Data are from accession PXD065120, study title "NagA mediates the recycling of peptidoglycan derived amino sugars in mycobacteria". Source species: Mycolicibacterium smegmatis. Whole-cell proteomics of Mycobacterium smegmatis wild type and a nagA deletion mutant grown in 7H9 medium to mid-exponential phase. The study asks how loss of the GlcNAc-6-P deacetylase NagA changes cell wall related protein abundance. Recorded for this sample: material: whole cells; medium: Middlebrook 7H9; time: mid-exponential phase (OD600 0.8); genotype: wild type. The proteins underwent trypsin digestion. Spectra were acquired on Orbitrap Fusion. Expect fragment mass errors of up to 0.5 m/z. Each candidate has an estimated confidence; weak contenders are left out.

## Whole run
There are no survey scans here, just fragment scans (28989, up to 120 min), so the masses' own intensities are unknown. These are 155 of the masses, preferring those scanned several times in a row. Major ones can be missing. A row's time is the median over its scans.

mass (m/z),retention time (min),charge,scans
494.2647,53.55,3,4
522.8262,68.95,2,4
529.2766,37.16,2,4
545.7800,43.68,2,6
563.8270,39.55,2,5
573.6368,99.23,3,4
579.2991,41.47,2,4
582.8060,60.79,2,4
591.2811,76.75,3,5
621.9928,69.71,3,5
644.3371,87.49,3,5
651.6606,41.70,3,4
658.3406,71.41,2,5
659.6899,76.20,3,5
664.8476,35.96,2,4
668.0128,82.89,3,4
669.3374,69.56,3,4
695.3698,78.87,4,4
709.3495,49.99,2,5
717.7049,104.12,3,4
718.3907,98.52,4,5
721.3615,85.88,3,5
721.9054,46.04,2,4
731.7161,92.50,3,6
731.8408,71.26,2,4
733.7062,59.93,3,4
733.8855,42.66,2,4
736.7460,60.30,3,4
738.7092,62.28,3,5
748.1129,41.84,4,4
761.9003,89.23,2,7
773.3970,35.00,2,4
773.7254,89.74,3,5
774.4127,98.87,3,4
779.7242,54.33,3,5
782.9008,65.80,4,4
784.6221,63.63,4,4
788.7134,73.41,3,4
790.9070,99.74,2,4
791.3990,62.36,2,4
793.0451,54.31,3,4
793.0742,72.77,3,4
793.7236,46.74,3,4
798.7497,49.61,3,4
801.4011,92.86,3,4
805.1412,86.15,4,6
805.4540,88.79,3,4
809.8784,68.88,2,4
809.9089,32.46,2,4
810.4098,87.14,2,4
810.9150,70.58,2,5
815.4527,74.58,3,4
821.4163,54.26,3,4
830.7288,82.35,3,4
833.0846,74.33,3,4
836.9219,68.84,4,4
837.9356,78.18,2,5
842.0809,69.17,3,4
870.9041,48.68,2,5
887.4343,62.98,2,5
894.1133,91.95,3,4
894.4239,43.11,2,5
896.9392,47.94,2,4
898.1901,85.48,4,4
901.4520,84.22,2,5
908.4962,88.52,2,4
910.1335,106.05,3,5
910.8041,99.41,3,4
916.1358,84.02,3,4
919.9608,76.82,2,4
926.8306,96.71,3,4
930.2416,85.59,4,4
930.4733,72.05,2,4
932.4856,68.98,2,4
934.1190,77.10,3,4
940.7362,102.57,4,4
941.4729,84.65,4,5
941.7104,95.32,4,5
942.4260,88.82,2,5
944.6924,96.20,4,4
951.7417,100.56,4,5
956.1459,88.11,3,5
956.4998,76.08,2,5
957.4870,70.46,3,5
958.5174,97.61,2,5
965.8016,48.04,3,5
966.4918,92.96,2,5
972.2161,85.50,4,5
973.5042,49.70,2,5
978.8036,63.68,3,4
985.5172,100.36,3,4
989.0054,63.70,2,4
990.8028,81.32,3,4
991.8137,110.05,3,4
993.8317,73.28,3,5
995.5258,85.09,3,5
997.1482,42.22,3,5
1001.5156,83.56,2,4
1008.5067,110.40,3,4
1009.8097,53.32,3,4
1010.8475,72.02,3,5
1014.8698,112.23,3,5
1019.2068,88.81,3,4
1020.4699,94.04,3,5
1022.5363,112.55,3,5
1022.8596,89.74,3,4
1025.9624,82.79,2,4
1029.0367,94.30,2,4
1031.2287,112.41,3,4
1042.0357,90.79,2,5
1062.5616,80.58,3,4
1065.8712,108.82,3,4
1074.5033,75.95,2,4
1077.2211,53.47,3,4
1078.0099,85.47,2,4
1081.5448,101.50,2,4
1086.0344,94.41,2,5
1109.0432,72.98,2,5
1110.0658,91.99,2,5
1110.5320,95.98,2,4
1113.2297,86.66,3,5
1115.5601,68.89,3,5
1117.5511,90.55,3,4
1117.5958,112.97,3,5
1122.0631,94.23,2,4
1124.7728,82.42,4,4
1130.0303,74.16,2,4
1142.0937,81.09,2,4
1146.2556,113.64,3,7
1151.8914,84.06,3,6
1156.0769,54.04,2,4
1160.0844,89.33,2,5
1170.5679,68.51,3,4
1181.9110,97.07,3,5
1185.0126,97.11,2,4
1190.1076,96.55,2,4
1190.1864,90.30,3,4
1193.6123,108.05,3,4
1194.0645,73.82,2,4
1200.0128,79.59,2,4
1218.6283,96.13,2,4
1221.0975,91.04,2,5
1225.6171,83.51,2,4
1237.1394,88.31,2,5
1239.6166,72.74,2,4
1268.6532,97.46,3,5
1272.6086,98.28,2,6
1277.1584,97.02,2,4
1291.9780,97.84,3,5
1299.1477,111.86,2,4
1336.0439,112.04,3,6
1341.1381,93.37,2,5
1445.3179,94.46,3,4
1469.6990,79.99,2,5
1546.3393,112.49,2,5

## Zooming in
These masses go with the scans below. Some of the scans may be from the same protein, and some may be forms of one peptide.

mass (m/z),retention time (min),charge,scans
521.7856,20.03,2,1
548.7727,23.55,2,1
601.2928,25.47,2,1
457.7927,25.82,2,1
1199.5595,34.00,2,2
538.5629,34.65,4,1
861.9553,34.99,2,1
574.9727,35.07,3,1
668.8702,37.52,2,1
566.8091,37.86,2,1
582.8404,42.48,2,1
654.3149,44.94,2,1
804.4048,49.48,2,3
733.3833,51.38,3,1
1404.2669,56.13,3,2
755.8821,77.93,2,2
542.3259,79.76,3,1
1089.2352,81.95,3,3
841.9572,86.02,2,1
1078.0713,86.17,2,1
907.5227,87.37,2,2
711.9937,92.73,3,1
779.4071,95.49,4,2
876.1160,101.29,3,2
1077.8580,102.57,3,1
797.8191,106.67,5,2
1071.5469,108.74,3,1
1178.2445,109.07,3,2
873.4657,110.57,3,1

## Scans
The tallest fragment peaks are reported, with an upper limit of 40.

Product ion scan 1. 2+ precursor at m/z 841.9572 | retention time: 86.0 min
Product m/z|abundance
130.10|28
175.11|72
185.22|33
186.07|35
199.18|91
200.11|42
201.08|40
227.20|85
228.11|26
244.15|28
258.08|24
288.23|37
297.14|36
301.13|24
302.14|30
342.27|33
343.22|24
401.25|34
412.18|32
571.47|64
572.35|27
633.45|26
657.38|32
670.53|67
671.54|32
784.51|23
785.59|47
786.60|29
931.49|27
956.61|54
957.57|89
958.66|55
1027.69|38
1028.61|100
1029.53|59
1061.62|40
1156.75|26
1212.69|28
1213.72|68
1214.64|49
Fragment ions: y1 at 175.11, b3 at 244.15, y3 or b4 at 343.22, a8 at 657.38, b13 at 1156.75
Assignment: SVGVDGGLSDAVVALPAR 90%

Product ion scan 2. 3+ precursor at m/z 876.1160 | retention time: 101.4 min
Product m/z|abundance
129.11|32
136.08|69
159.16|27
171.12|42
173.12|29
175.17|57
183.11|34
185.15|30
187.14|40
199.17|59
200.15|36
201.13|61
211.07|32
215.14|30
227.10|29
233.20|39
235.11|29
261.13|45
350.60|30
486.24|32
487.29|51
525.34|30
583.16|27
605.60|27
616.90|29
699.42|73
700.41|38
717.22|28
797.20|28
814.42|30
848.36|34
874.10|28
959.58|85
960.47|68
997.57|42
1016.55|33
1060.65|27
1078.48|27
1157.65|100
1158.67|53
Fragment ions: imm Y at 136.08, a2 at 173.12, y1 at 175.17, b2-H2O at 183.11, y3²⁺ at 187.14, b2 at 201.13, y6²⁺ at 350.60, b5 at 486.24, y4 at 487.29, b12²⁺ at 605.60, y6 at 699.42, y6 13C at 700.41, b17-H2O²⁺ at 874.10, y8 at 959.58, b10 at 997.57, y9 at 1060.65, b11-H2O at 1078.48, y10 at 1157.65, y10 13C at 1158.67
Assignment: EAVDAGFGHIVLM(ox)LPTPYPDNVVR 90%

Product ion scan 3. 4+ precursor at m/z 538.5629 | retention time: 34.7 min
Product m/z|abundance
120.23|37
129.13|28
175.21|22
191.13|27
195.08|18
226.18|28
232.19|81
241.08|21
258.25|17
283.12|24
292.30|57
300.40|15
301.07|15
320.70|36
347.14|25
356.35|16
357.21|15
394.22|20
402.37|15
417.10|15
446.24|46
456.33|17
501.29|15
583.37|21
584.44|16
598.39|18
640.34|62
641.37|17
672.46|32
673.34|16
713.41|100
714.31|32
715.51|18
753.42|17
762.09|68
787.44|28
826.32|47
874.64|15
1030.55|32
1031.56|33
Fragment ions: imm F at 120.23, y1 at 175.21, a2 at 191.13, y2 at 232.19, y7²⁺ at 356.35, y4 at 402.37, y5 or b5 at 501.29, y16³⁺ at 583.37, b12²⁺ at 672.46, y13²⁺ at 713.41, y14²⁺ at 762.09, y15²⁺ or b15²⁺ at 826.32, y16²⁺ at 874.64
Assignment: AFANPKPVQRPHPPIVIGGR 99%

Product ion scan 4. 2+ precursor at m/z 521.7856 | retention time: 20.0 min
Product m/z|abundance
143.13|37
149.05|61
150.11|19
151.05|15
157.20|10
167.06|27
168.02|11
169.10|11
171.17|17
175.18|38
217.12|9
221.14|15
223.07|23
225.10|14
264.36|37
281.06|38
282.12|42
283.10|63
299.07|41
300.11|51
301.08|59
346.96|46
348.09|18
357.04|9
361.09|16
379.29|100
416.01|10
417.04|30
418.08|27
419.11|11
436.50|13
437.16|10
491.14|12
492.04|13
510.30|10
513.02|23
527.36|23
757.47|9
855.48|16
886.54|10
Fragment ions: a2 at 143.13, y1-H2O at 157.20, b2 at 171.17, y1 at 175.18, y4²⁺ at 264.36, y6²⁺ at 379.29, y4-NH3 at 510.30, precursor-H2O²⁺ at 513.02, y4 at 527.36, y6 at 757.47, y7-NH3 at 855.48
Assignment: AVDTEPVRR 95%

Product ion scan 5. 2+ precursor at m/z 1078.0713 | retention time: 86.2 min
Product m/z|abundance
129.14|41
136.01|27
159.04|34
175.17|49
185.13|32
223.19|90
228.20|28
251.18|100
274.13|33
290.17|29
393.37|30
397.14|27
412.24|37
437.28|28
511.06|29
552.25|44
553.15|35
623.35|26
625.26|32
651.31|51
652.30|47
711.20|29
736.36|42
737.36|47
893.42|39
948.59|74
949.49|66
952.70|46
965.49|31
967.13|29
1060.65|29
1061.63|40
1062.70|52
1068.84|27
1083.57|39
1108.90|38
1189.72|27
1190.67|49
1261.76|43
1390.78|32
Fragment ions: a2 at 129.14, y1 at 175.17, y2 at 290.17, b6 at 552.25, b10 at 965.49, precursor-H2O²⁺ at 1068.84, y11 at 1190.67, y12 at 1261.76
Assignment: GVNIPADVQAATISNSILTDR 60%; or something else 40%

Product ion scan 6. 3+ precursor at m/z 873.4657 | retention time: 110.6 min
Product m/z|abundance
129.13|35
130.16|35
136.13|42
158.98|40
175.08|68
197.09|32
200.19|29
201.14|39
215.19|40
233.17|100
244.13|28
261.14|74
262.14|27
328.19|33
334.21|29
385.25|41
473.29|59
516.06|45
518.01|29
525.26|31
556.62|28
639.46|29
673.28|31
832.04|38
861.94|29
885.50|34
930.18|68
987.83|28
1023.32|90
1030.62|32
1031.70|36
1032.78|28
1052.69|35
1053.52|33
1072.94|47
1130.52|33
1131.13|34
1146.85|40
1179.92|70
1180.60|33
Fragment ions: imm Y at 136.13, y1 at 175.08, a2 at 233.17, b2-NH3 at 244.13, b2 at 261.14, y5 at 473.29, y12²⁺ at 673.28, y17²⁺ at 930.18, y18²⁺ at 987.83, y19²⁺ at 1023.32, y20²⁺ at 1072.94, b21²⁺ or y21²⁺ at 1130.52, y22²⁺ at 1179.92
Assignment: FLVDVADVVSEVRLDIYPDGGLAR 90%

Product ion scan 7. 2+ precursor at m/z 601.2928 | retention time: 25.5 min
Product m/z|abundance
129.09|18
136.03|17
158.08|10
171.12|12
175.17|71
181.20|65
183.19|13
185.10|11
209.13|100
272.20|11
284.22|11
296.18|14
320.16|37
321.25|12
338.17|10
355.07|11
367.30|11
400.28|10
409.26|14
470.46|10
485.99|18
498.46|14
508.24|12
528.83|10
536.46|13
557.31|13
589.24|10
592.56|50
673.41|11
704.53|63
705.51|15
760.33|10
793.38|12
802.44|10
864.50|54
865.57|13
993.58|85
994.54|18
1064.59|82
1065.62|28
Fragment ions: imm Y at 136.03, y1-NH3 at 158.08, y1 at 175.17, a2 at 181.20, b2 at 209.13, b3-H2O or y2-H2O at 320.16, b3 or y2 at 338.17, y3 at 409.26, y4 at 508.24, precursor-H2O²⁺ at 592.56, y6 at 704.53, y6 13C at 705.51, b7 at 793.38, y7 at 864.50, y7 13C at 865.57, y8 at 993.58, y8 13C at 994.54, y9 at 1064.59, y9 13C at 1065.62
Assignment: HAEC(cam)PVVAYR 99%

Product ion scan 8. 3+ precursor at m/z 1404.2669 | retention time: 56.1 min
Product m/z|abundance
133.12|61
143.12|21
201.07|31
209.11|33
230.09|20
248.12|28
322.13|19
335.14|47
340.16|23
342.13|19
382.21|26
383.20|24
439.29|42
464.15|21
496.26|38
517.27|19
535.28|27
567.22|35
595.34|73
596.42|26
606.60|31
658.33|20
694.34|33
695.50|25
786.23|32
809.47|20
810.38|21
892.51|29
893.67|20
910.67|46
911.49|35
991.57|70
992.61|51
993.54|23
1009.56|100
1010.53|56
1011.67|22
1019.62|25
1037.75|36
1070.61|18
Fragment ions: no ion series assigned
Assignment: unassigned

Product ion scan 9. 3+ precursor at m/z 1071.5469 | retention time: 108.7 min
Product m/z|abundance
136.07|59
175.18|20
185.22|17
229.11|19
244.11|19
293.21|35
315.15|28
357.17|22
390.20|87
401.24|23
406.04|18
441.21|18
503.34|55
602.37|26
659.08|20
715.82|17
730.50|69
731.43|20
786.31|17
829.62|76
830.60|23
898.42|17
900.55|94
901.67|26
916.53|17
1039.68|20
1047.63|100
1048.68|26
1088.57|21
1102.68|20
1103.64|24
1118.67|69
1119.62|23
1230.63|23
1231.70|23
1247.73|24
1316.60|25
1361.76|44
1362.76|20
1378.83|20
Fragment ions: y1 at 175.18, y2-H2O at 244.11, y3-H2O at 315.15, y4 at 390.20, y8²⁺ at 401.24, y13²⁺ at 659.08, y7 at 730.50, y7 13C at 731.43, b17²⁺ at 786.31, y13 at 1316.60
Assignment: NTAGVEPGSTVAVIGC(cam)GGVGLAC(cam)VQGARLAGASR 60%; or something else 40%

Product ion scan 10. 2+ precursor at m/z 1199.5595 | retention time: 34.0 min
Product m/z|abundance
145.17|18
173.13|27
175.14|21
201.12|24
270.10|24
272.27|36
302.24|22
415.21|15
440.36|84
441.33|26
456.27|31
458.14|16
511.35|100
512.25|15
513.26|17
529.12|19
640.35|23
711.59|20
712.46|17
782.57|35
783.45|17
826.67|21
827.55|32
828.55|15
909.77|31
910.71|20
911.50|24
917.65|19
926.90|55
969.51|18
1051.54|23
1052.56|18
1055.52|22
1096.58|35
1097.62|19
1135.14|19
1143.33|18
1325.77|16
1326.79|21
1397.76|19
Fragment ions: a2 at 145.17, b2 at 173.13, y1 at 175.14, y2 at 272.27, b3 at 302.24, y4 at 440.36, y4 13C at 441.33, y5 at 511.35, y5 13C at 512.25, y6 at 640.35, y7 at 711.59, y8 at 782.57, y8 13C at 783.45, y19-H2O²⁺ at 917.65, y19²⁺ at 926.90, b12-H2O at 1055.52, y11 at 1096.58, y11 13C at 1097.62, y13 at 1325.77
Assignment: TAEASSPATADAQTGEQAAEAPAPR 99%

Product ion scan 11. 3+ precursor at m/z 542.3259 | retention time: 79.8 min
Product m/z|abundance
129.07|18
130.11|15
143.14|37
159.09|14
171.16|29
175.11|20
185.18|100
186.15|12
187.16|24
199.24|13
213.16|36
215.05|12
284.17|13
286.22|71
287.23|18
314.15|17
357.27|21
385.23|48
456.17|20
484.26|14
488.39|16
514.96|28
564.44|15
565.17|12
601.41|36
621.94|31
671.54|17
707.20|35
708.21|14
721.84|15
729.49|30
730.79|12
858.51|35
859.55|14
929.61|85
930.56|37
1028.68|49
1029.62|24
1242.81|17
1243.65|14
Fragment ions: y1 at 175.11, a2 at 185.18, b2 at 213.16, b3 at 284.17, y4 at 488.39, y9²⁺ at 514.96, y10²⁺ at 564.44, y5 at 601.41, y11²⁺ at 621.94, y12²⁺ at 671.54, y13²⁺ at 707.20, y6 at 729.49, y7 at 858.51, y7 13C at 859.55, y8 at 929.61, y8 13C at 930.56, y9 at 1028.68, y9 13C at 1029.62, y11 at 1242.81, y11 13C at 1243.65
Assignment: IVAVDVVAEKLELAR 99%

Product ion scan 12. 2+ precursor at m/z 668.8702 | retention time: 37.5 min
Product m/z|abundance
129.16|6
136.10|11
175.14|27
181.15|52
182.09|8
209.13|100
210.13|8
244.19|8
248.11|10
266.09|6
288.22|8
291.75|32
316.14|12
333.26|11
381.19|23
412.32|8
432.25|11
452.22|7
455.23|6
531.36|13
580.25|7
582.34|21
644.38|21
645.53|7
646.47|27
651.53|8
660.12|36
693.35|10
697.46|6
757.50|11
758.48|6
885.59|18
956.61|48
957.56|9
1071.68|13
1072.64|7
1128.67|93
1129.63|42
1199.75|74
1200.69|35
Fragment ions: y1 at 175.14, a2 at 181.15, b2 at 209.13, b3-H2O at 248.11, b3 at 266.09, y3-NH3 at 316.14, y3 at 333.26, b4 at 381.19, y4 at 432.25, b5 at 452.22, y5 at 531.36, b6 at 580.25, y6 at 644.38, y6 13C at 645.53, precursor-H2O²⁺ at 660.12, b7 at 693.35, y7 at 757.50, y7 13C at 758.48, y8 at 885.59, y9 at 956.61, y9 13C at 957.56, y10 at 1071.68, y10 13C at 1072.64, y11 at 1128.67, y11 13C at 1129.63, y12 at 1199.75, y12 13C at 1200.69
Assignment: HAGDAQLLVVGTR 99%

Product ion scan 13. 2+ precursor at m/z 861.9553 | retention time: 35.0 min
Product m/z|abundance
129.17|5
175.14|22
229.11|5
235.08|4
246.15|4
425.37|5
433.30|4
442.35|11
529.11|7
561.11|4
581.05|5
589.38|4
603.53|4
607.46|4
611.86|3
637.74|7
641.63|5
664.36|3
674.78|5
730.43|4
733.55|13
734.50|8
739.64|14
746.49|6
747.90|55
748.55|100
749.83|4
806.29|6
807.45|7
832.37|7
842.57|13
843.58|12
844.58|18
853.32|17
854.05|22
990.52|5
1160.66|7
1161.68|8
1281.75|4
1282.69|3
Fragment ions: y1 at 175.14, y2 at 246.15, y4-NH3 at 425.37, b4 at 433.30, y4 at 442.35, y12²⁺ at 589.38, y7 at 733.55, y7 13C at 734.50, y15²⁺ at 747.90, precursor-H2O²⁺ at 853.32, b10 at 990.52, y12-NH3 at 1160.66, b13 at 1281.75, b13 13C at 1282.69
Assignment: LDFGIGSGSRPGHPVAR 99%

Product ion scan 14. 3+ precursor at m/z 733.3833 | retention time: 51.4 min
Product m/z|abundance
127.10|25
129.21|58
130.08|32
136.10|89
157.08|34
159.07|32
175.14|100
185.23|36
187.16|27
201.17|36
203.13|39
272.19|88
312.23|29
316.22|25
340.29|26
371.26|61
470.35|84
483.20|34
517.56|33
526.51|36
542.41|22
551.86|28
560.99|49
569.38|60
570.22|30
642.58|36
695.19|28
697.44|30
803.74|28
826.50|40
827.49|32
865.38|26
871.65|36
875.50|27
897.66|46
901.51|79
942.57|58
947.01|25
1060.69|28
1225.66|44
Fragment ions: imm Y at 136.10, y1-H2O at 157.08, b2 at 159.07, y1 at 175.14, y2 at 272.19, y3 at 371.26, y4 at 470.35, b10²⁺ at 526.51, b11-H2O²⁺ at 560.99, y5 at 569.38, y5 13C at 570.22, y6 at 697.44, y7 at 826.50, b8 at 865.38, y8 at 897.66, y9 at 1060.69
Assignment: GTVHHYLGVSSYAEQVVVPR 99%

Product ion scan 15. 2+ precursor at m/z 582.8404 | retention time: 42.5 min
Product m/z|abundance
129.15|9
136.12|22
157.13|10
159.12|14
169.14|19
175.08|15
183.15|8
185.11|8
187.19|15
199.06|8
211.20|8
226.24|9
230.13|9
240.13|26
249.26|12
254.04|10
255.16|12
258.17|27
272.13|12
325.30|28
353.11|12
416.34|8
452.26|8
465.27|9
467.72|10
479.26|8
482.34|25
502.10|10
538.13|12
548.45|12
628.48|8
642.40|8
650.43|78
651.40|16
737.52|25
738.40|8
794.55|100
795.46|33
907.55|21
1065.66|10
Fragment ions: a2 at 129.15, b2 at 157.13, y1 at 175.08, a3 at 230.13, b3-H2O at 240.13, y2-NH3 at 255.16, b3 at 258.17, y2 at 272.13, y4-NH3 at 465.27, y4 at 482.34, y6 at 650.43, y6 13C at 651.40, y7 at 737.52, y7 13C at 738.40, y8 at 794.55, y8 13C at 795.46, y9 at 907.55, y11 at 1065.66
Assignment: VGTIGSPAPLPR 99%

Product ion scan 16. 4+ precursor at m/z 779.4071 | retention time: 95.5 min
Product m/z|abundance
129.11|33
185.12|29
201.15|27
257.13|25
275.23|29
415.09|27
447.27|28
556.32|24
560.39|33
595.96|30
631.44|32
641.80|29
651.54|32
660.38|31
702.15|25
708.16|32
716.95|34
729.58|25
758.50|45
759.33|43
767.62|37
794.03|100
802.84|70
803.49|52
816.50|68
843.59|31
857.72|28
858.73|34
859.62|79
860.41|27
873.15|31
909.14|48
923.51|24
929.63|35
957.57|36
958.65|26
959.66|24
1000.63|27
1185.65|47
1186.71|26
Fragment ions: y1-H2O at 129.11, y2 at 275.23, b4 at 415.09, y4 at 447.27, y5 at 560.39, y6 at 631.44, b13²⁺ at 716.95, b21³⁺ at 729.58, b14²⁺ at 767.62, b15-H2O²⁺ at 794.03, b15²⁺ at 802.84, y8 at 816.50, b16²⁺ at 859.62, b17²⁺ at 909.14, y9 at 929.63, y10 at 1000.63, y12 at 1185.65, y12 13C at 1186.71
Assignment: GDIEIEGHHTVEDTAIVLGQALGQALGDKK 99%

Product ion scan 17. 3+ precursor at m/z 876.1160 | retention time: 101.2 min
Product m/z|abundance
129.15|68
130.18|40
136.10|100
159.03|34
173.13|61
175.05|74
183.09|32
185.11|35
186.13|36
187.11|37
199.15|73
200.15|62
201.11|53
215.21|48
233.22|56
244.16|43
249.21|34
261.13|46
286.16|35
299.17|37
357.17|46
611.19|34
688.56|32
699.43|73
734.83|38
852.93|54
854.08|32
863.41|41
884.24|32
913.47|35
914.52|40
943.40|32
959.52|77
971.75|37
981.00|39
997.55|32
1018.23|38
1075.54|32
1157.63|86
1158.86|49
The same precursor as scan 2 and at about the same time. The peaks in common include scan 2's b10, y1, y6, y8 and y10.
Fragment ions: imm Y at 136.10, a2 at 173.13, y1 at 175.05, b2-H2O at 183.09, y6 at 699.43, y8 at 959.52, b10 at 997.55, y10 at 1157.63
Assignment: EAVDAGFGHIVLM(ox)LPTPYPDNVVR 90%

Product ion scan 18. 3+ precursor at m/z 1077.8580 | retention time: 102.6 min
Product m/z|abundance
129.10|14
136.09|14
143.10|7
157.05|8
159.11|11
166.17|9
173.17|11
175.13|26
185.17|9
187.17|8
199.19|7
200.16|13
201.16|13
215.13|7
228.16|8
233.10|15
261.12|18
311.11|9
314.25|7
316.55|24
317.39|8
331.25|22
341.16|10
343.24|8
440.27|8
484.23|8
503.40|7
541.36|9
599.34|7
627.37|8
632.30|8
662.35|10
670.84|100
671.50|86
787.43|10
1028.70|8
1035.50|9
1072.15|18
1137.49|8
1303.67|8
Fragment ions: imm Y at 136.09, y1-H2O at 157.05, y2²⁺ at 166.17, a2 at 173.17, y1 at 175.13, b2 at 201.16, y2-NH3 at 314.25, y5²⁺ at 316.55, y2 at 331.25, y4 at 503.40, y5 at 632.30, y11²⁺ at 670.84, y7-NH3 at 787.43, precursor-H2O³⁺ at 1072.15
Assignment: EAGELLLGIREEVGFYDPYYLGDEGDRR 60%; or something else 40%

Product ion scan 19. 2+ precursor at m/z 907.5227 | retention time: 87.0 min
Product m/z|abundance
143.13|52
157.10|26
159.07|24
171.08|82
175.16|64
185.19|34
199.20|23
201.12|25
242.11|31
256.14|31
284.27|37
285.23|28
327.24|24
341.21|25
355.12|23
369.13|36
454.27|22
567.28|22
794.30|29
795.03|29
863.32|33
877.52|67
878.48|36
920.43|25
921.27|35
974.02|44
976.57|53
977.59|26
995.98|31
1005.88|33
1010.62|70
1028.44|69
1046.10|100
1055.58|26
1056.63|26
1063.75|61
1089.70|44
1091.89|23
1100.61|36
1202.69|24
Fragment ions: a2 at 143.13, y1-H2O at 157.10, b2 at 171.08, y1 at 175.16, y3-H2O at 327.24, a4 at 341.21, b4 at 369.13, y9 at 877.52, y9 13C at 878.48, y10 at 976.57, y10 13C at 977.59, y11 at 1089.70, y12 at 1202.69
Assignment: AVTPTAALLVGSTSLSVAR 90%

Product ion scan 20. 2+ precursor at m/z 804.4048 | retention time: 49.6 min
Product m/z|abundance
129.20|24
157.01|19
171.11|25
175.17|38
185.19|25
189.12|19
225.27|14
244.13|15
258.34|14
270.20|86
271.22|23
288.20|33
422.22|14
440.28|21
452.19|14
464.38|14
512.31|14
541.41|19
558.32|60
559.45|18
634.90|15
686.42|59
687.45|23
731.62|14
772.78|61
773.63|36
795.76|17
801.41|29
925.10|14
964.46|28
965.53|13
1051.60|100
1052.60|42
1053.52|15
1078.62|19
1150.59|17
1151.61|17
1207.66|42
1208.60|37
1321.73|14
Fragment ions: b2-H2O at 171.11, y1 at 175.17, b2 at 189.12, b3-H2O at 270.20, b3 at 288.20, b5-H2O at 440.28, y5-NH3 at 541.41, y5 at 558.32, y5 13C at 559.45, y6 at 686.42, y6 13C at 687.45, precursor-H2O²⁺ at 795.76, y7 at 801.41, y8 at 964.46, y8 13C at 965.53, y9 at 1051.60, y9 13C at 1052.60, y10 at 1150.59, y11 at 1207.66, y11 13C at 1208.60
Assignment: STVLGVSYDQPGQTR 99%

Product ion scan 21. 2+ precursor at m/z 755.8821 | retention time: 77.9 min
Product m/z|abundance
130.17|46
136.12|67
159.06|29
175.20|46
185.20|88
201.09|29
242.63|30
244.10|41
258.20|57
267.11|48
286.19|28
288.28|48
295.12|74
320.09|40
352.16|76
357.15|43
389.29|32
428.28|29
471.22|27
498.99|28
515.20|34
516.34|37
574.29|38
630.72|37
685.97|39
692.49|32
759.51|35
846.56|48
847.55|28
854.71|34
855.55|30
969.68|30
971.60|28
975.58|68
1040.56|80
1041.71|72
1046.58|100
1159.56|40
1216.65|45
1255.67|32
Fragment ions: y1 at 175.20, a2 at 267.11, y2 at 288.28, b2 at 295.12, b3 at 352.16, y3 at 389.29, y7 at 759.51, y8 at 846.56, y8 13C at 847.55, y9 at 975.58, y10 at 1046.58, y11 at 1159.56, y12 at 1216.65
Assignment: M(ox)FGLAESGLAETLR 99%

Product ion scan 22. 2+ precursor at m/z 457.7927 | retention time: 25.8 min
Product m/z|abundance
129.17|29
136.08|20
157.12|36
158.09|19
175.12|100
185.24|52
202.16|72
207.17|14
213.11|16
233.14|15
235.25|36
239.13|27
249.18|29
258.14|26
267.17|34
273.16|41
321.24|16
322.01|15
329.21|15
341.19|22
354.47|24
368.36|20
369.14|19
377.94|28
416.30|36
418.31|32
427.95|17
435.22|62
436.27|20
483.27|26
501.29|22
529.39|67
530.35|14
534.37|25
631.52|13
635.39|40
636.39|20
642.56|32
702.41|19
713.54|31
Fragment ions: y1-H2O at 157.12, y1 at 175.12, b2 at 202.16, b3 at 273.16, y3 at 416.30, y4 at 529.39, y4 13C at 530.35, y5 at 642.56, y6 at 713.54
Assignment: SNALILKR 99%

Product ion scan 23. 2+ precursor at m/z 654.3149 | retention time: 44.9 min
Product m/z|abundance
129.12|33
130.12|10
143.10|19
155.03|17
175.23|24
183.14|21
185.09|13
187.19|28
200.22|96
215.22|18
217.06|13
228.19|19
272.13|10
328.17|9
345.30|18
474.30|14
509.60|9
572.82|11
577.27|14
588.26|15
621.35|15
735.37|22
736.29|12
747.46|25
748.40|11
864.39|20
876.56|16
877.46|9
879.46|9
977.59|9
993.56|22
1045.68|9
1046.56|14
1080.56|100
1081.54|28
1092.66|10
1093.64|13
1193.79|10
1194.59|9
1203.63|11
Fragment ions: y1 at 175.23, a2 at 200.22, b2 at 228.19, y3-NH3 at 328.17, y3 at 345.30, y4 at 474.30, y5 at 621.35, y6 at 735.37, y6 13C at 736.29, y7 at 864.39, y8 at 993.56, y9 at 1080.56, y9 13C at 1081.54
Assignment: NLSEENFEAVR 99%

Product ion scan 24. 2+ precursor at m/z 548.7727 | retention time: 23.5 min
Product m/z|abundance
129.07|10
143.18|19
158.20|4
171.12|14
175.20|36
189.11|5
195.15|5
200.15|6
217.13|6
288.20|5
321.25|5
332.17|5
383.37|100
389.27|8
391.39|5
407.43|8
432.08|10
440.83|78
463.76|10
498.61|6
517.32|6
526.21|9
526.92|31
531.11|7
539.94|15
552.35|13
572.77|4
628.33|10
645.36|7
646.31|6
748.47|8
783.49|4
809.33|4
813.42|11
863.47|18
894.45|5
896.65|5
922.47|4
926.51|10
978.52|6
Fragment ions: a2 at 143.18, y1-NH3 at 158.20, b2 at 171.12, y1 at 175.20, y5²⁺ at 321.25, y3 at 389.27, y7²⁺ at 407.43, y8²⁺ at 463.76, y4 at 526.21, precursor-H2O²⁺ at 539.94, y7 at 813.42, a9 at 894.45, b9 at 922.47, y8 at 926.51
Assignment: AVLGDDHVDR 95%

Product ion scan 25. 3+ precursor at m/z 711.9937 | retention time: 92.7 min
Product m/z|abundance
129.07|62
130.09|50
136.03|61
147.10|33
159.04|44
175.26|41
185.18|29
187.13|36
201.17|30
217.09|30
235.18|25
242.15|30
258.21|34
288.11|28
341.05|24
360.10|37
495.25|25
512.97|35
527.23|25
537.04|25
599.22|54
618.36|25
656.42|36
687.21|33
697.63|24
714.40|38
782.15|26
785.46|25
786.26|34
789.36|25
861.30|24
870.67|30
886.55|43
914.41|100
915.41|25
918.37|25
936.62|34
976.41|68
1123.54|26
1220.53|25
Fragment ions: a1 at 129.07, imm Y at 136.03, imm W at 159.04, y1 at 175.26, a2 at 242.15, b4 at 527.23, y5 at 599.22, b5 at 656.42, y6 at 714.40, b6 at 785.46, y7 at 861.30, b7 at 914.41, b7 13C at 915.41, y8 at 976.41, y9 at 1123.54, y10 at 1220.53
Assignment: RLWAEEEPFDFDGGFYR 99%

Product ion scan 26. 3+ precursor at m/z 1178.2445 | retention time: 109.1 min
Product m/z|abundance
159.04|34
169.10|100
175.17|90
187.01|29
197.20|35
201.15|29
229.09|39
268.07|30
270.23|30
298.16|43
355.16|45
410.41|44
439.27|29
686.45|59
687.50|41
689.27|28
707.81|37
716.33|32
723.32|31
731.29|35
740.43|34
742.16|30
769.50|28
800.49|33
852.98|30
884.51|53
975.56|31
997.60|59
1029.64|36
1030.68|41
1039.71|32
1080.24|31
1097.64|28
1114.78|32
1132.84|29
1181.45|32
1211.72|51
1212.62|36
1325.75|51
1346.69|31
Fragment ions: y1 at 175.17, b14²⁺ at 723.32, y6 at 769.50, y7 at 884.51, y8 at 997.60, b21-H2O²⁺ at 1039.71, y30³⁺ at 1097.64, y10 at 1211.72, y10 13C at 1212.62
Assignment: GGEGGNDTELREDDVVQPVAGILDVLDNYAFVR 60%; or something else 40%

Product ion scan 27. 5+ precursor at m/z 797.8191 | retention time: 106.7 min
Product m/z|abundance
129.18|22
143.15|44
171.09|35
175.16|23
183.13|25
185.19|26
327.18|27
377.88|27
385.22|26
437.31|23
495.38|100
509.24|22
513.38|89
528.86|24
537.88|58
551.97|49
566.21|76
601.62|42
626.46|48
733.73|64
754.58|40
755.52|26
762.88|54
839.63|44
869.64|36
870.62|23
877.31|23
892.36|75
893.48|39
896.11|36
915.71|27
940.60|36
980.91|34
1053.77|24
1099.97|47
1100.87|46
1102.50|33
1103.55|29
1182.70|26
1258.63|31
Fragment ions: y1 at 175.16, y7²⁺ at 377.88, y3 at 385.22, b4 at 437.31, b10²⁺ or y5-H2O at 495.38, y5 at 513.38, b11²⁺ at 551.97, b5 at 566.21, b12²⁺ at 601.62, y6 at 626.46, y22³⁺ at 733.73, y7 at 754.58, y23³⁺ at 762.88, y8 at 869.64, y8 13C at 870.62, b9 at 892.36, b9 13C at 893.48, y27³⁺ at 896.11, y18²⁺ at 915.71, y9 at 940.60, y10 at 1053.77, y22²⁺ at 1099.97, b11 at 1102.50, b11 13C at 1103.55, y11 or b24²⁺ at 1182.70, y25²⁺ at 1258.63
Assignment: GEHLEPGDGPIVVGIDDSPAAEHALAAALELADKLGAPLR 99%

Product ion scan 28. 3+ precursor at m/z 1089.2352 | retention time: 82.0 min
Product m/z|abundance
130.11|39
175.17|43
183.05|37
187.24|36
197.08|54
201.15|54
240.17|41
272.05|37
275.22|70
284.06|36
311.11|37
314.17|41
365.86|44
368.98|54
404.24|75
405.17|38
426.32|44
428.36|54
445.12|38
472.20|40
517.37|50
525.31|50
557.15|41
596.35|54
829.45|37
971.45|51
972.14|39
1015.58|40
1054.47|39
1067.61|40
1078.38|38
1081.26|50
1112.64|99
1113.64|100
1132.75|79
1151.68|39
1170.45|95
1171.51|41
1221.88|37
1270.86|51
Fragment ions: y3 at 275.22, y4 at 404.24, y5 at 517.37, b7-H2O at 596.35, y8 at 829.45, y10 at 1015.58, b11 at 1067.61, y11 at 1112.64
Assignment: AAVDSVAAERPGLAITTSSLNEPADQALIEAGK 60%; or something else 40%

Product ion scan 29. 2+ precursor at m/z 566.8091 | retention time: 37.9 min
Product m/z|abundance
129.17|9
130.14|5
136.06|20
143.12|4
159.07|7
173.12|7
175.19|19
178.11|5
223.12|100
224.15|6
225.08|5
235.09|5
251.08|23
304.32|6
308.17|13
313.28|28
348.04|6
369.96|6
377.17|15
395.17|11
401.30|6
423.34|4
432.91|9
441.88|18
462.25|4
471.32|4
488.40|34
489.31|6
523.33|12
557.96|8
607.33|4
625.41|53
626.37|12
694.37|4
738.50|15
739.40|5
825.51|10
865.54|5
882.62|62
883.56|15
Fragment ions: imm Y at 136.06, y1 at 175.19, a2 at 223.12, b2 at 251.08, y5-H2O²⁺ at 304.32, b3 at 308.17, y5²⁺ at 313.28, y6²⁺ at 369.96, b4-H2O at 377.17, b4 at 395.17, y3 at 401.30, y8-H2O²⁺ at 432.91, y8²⁺ at 441.88, y4-NH3 at 471.32, y4 at 488.40, y4 13C at 489.31, y9²⁺ at 523.33, precursor-H2O²⁺ at 557.96, y5-H2O at 607.33, y5 at 625.41, y5 13C at 626.37, y6 at 738.50, y6 13C at 739.40, y7 at 825.51, y8-NH3 at 865.54, y8 at 882.62, y8 13C at 883.56
Assignment: SYGSIHSLLR 99%

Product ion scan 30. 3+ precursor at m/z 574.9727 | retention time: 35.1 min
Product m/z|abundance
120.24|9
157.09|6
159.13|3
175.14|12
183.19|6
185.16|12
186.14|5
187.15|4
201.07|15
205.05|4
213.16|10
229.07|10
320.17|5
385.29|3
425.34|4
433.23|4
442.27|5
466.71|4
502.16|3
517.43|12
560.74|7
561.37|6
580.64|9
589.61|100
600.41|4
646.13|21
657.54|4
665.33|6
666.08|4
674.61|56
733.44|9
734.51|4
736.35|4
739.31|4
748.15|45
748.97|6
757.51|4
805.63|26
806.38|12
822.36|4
The same neutral mass as scan 13, in a different charge state and at about the same time. Shared peaks include that scan's b4, y1, y4, y7, y12²⁺ and y15²⁺.
Fragment ions: imm F at 120.24, y1-H2O at 157.09, y1 at 175.14, a2 at 201.07, b2 at 229.07, b4 at 433.23, y4 at 442.27, y10²⁺ at 517.43, y11²⁺ at 560.74, y12-H2O²⁺ or y12-NH3²⁺ at 580.64, y12²⁺ at 589.61, y13²⁺ at 646.13, y14²⁺ at 674.61, y7 at 733.44, y7 13C at 734.51, y15²⁺ at 748.15, y16²⁺ at 805.63
Assignment: LDFGIGSGSRPGHPVAR 99%

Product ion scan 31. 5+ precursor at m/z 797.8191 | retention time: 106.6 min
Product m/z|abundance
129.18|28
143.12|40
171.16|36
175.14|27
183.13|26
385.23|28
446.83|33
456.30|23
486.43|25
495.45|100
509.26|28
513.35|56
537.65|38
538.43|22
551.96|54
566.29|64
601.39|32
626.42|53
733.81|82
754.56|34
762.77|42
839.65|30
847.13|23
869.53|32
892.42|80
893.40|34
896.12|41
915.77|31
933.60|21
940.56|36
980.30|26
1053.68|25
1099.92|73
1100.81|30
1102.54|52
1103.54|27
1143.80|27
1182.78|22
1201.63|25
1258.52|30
Same precursor as scan 27 and at about the same time. Shared peaks include scan 27's y9, y10, y18²⁺, y22²⁺, y22³⁺, y23³⁺, y25²⁺ and y27³⁺.
Fragment ions: y1 at 175.14, y3 at 385.23, b9²⁺ at 446.83, y4 at 456.30, b10-H2O²⁺ at 486.43, b10²⁺ at 495.45, y5 at 513.35, b11²⁺ at 551.96, b5 at 566.29, b12²⁺ at 601.39, y6 at 626.42, y22³⁺ at 733.81, y7 at 754.56, y23³⁺ at 762.77, y17²⁺ at 847.13, y8 at 869.53, b9 at 892.42, b9 13C at 893.40, y27³⁺ at 896.12, y18²⁺ at 915.77, y9 at 940.56, y19²⁺ at 980.30, y10 at 1053.68, y22²⁺ at 1099.92, b11 at 1102.54, b11 13C at 1103.54, y11 or b24²⁺ at 1182.78, b12 at 1201.63, y25²⁺ at 1258.52
Assignment: GEHLEPGDGPIVVGIDDSPAAEHALAAALELADKLGAPLR 99%

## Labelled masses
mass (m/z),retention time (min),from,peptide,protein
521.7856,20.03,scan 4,AVDTEPVRR,cinA
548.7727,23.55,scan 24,AVLGDDHVDR,3-oxoadipate enol-lactone hydrolase/4-carboxymuconolactone decarboxylase (I7FBV6)
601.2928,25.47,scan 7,HAEC(cam)PVVAYR,Universal stress protein family protein (A0R478)
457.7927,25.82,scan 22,SNALILKR,cysQ
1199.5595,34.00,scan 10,TAEASSPATADAQTGEQAAEAPAPR,rho
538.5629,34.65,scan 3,AFANPKPVQRPHPPIVIGGR,Luciferase-like protein (I7FXG3)
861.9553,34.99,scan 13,LDFGIGSGSRPGHPVAR,Luciferase-like protein (I7FXG3)
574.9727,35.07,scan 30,LDFGIGSGSRPGHPVAR,Luciferase-like protein (I7FXG3)
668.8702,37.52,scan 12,HAGDAQLLVVGTR,Universal stress protein family protein (A0R478)
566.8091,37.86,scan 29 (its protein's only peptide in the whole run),SYGSIHSLLR,Conserved domain protein (A0QX18) (rests on one peptide)
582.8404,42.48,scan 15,VGTIGSPAPLPR,HpcE protein (A0QTY3)
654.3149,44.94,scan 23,NLSEENFEAVR,cinA
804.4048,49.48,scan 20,STVLGVSYDQPGQTR,Luciferase-like protein (I7FXG3)
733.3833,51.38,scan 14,GTVHHYLGVSSYAEQVVVPR,Alcohol dehydrogenase (I7G4V7)
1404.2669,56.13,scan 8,unknown,-
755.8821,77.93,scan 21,M(ox)FGLAESGLAETLR,cinA
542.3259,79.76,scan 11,IVAVDVVAEKLELAR,Alcohol dehydrogenase (I7G4V7)
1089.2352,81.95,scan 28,AAVDSVAAERPGLAITTSSLNEPADQALIEAGK (uncertain),"Universal stress protein family protein (A0R478), if the peptide is right"
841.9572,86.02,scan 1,SVGVDGGLSDAVVALPAR,cysQ
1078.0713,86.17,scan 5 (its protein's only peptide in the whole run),GVNIPADVQAATISNSILTDR (uncertain),"MCE-family protein Mce5D (I7FXM4), if the peptide is right (rests on one peptide)"
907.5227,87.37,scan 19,AVTPTAALLVGSTSLSVAR,Universal stress protein family protein (A0R478)
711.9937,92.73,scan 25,RLWAEEEPFDFDGGFYR,Luciferase-like protein (I7FXG3)
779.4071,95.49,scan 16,GDIEIEGHHTVEDTAIVLGQALGQALGDKK,hisB
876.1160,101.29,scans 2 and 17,EAVDAGFGHIVLM(ox)LPTPYPDNVVR,Luciferase-like protein (I7FXG3)
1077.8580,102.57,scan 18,EAGELLLGIREEVGFYDPYYLGDEGDRR (uncertain),"cysQ, if the peptide is right"
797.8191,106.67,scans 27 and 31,GEHLEPGDGPIVVGIDDSPAAEHALAAALELADKLGAPLR,Universal stress protein family protein (A0R478)
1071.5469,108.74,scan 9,NTAGVEPGSTVAVIGC(cam)GGVGLAC(cam)VQGARLAGASR (uncertain),"Alcohol dehydrogenase (I7G4V7), if the peptide is right"
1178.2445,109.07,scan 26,GGEGGNDTELREDDVVQPVAGILDVLDNYAFVR (uncertain),"rho, if the peptide is right"
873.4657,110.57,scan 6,FLVDVADVVSEVRLDIYPDGGLAR,alc

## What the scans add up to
- Scans 1 and 22: 2 peptides of 3'(2'),5-bisphosphonucleoside 3'(2')-phosphohydrolase (cysQ, I7FGK6). These scans cover residues 43-50 and 107-124 of its 253 residues. Scan 18 may belong here too.
- Scans 2, 3, 13, 17, 20, 25 and 30: 5 peptides of Luciferase-like protein (MSMEI_0997, I7FXG3). These scans cover residues 110-126, 155-171, 175-194, 243-257 and 262-285 of its 297 residues.
- Scans 4, 21 and 23: 3 peptides of CinA-like protein (cinA, A0QY28). These scans cover residues 114-124, 177-185 and 200-213 of its 427 residues.
- Scans 7, 12, 19, 27 and 31: 4 peptides of Universal stress protein family protein (MSMEG_5733, A0R478). These scans cover residues 117-185 and 251-263 of its 292 residues. Scan 28 may belong here too.
- Scans 11 and 14: 2 peptides of Alcohol dehydrogenase (MSMEI_1106, I7G4V7). These scans cover residues 138-157 and 222-236 of its 378 residues. Scan 9 may belong here too.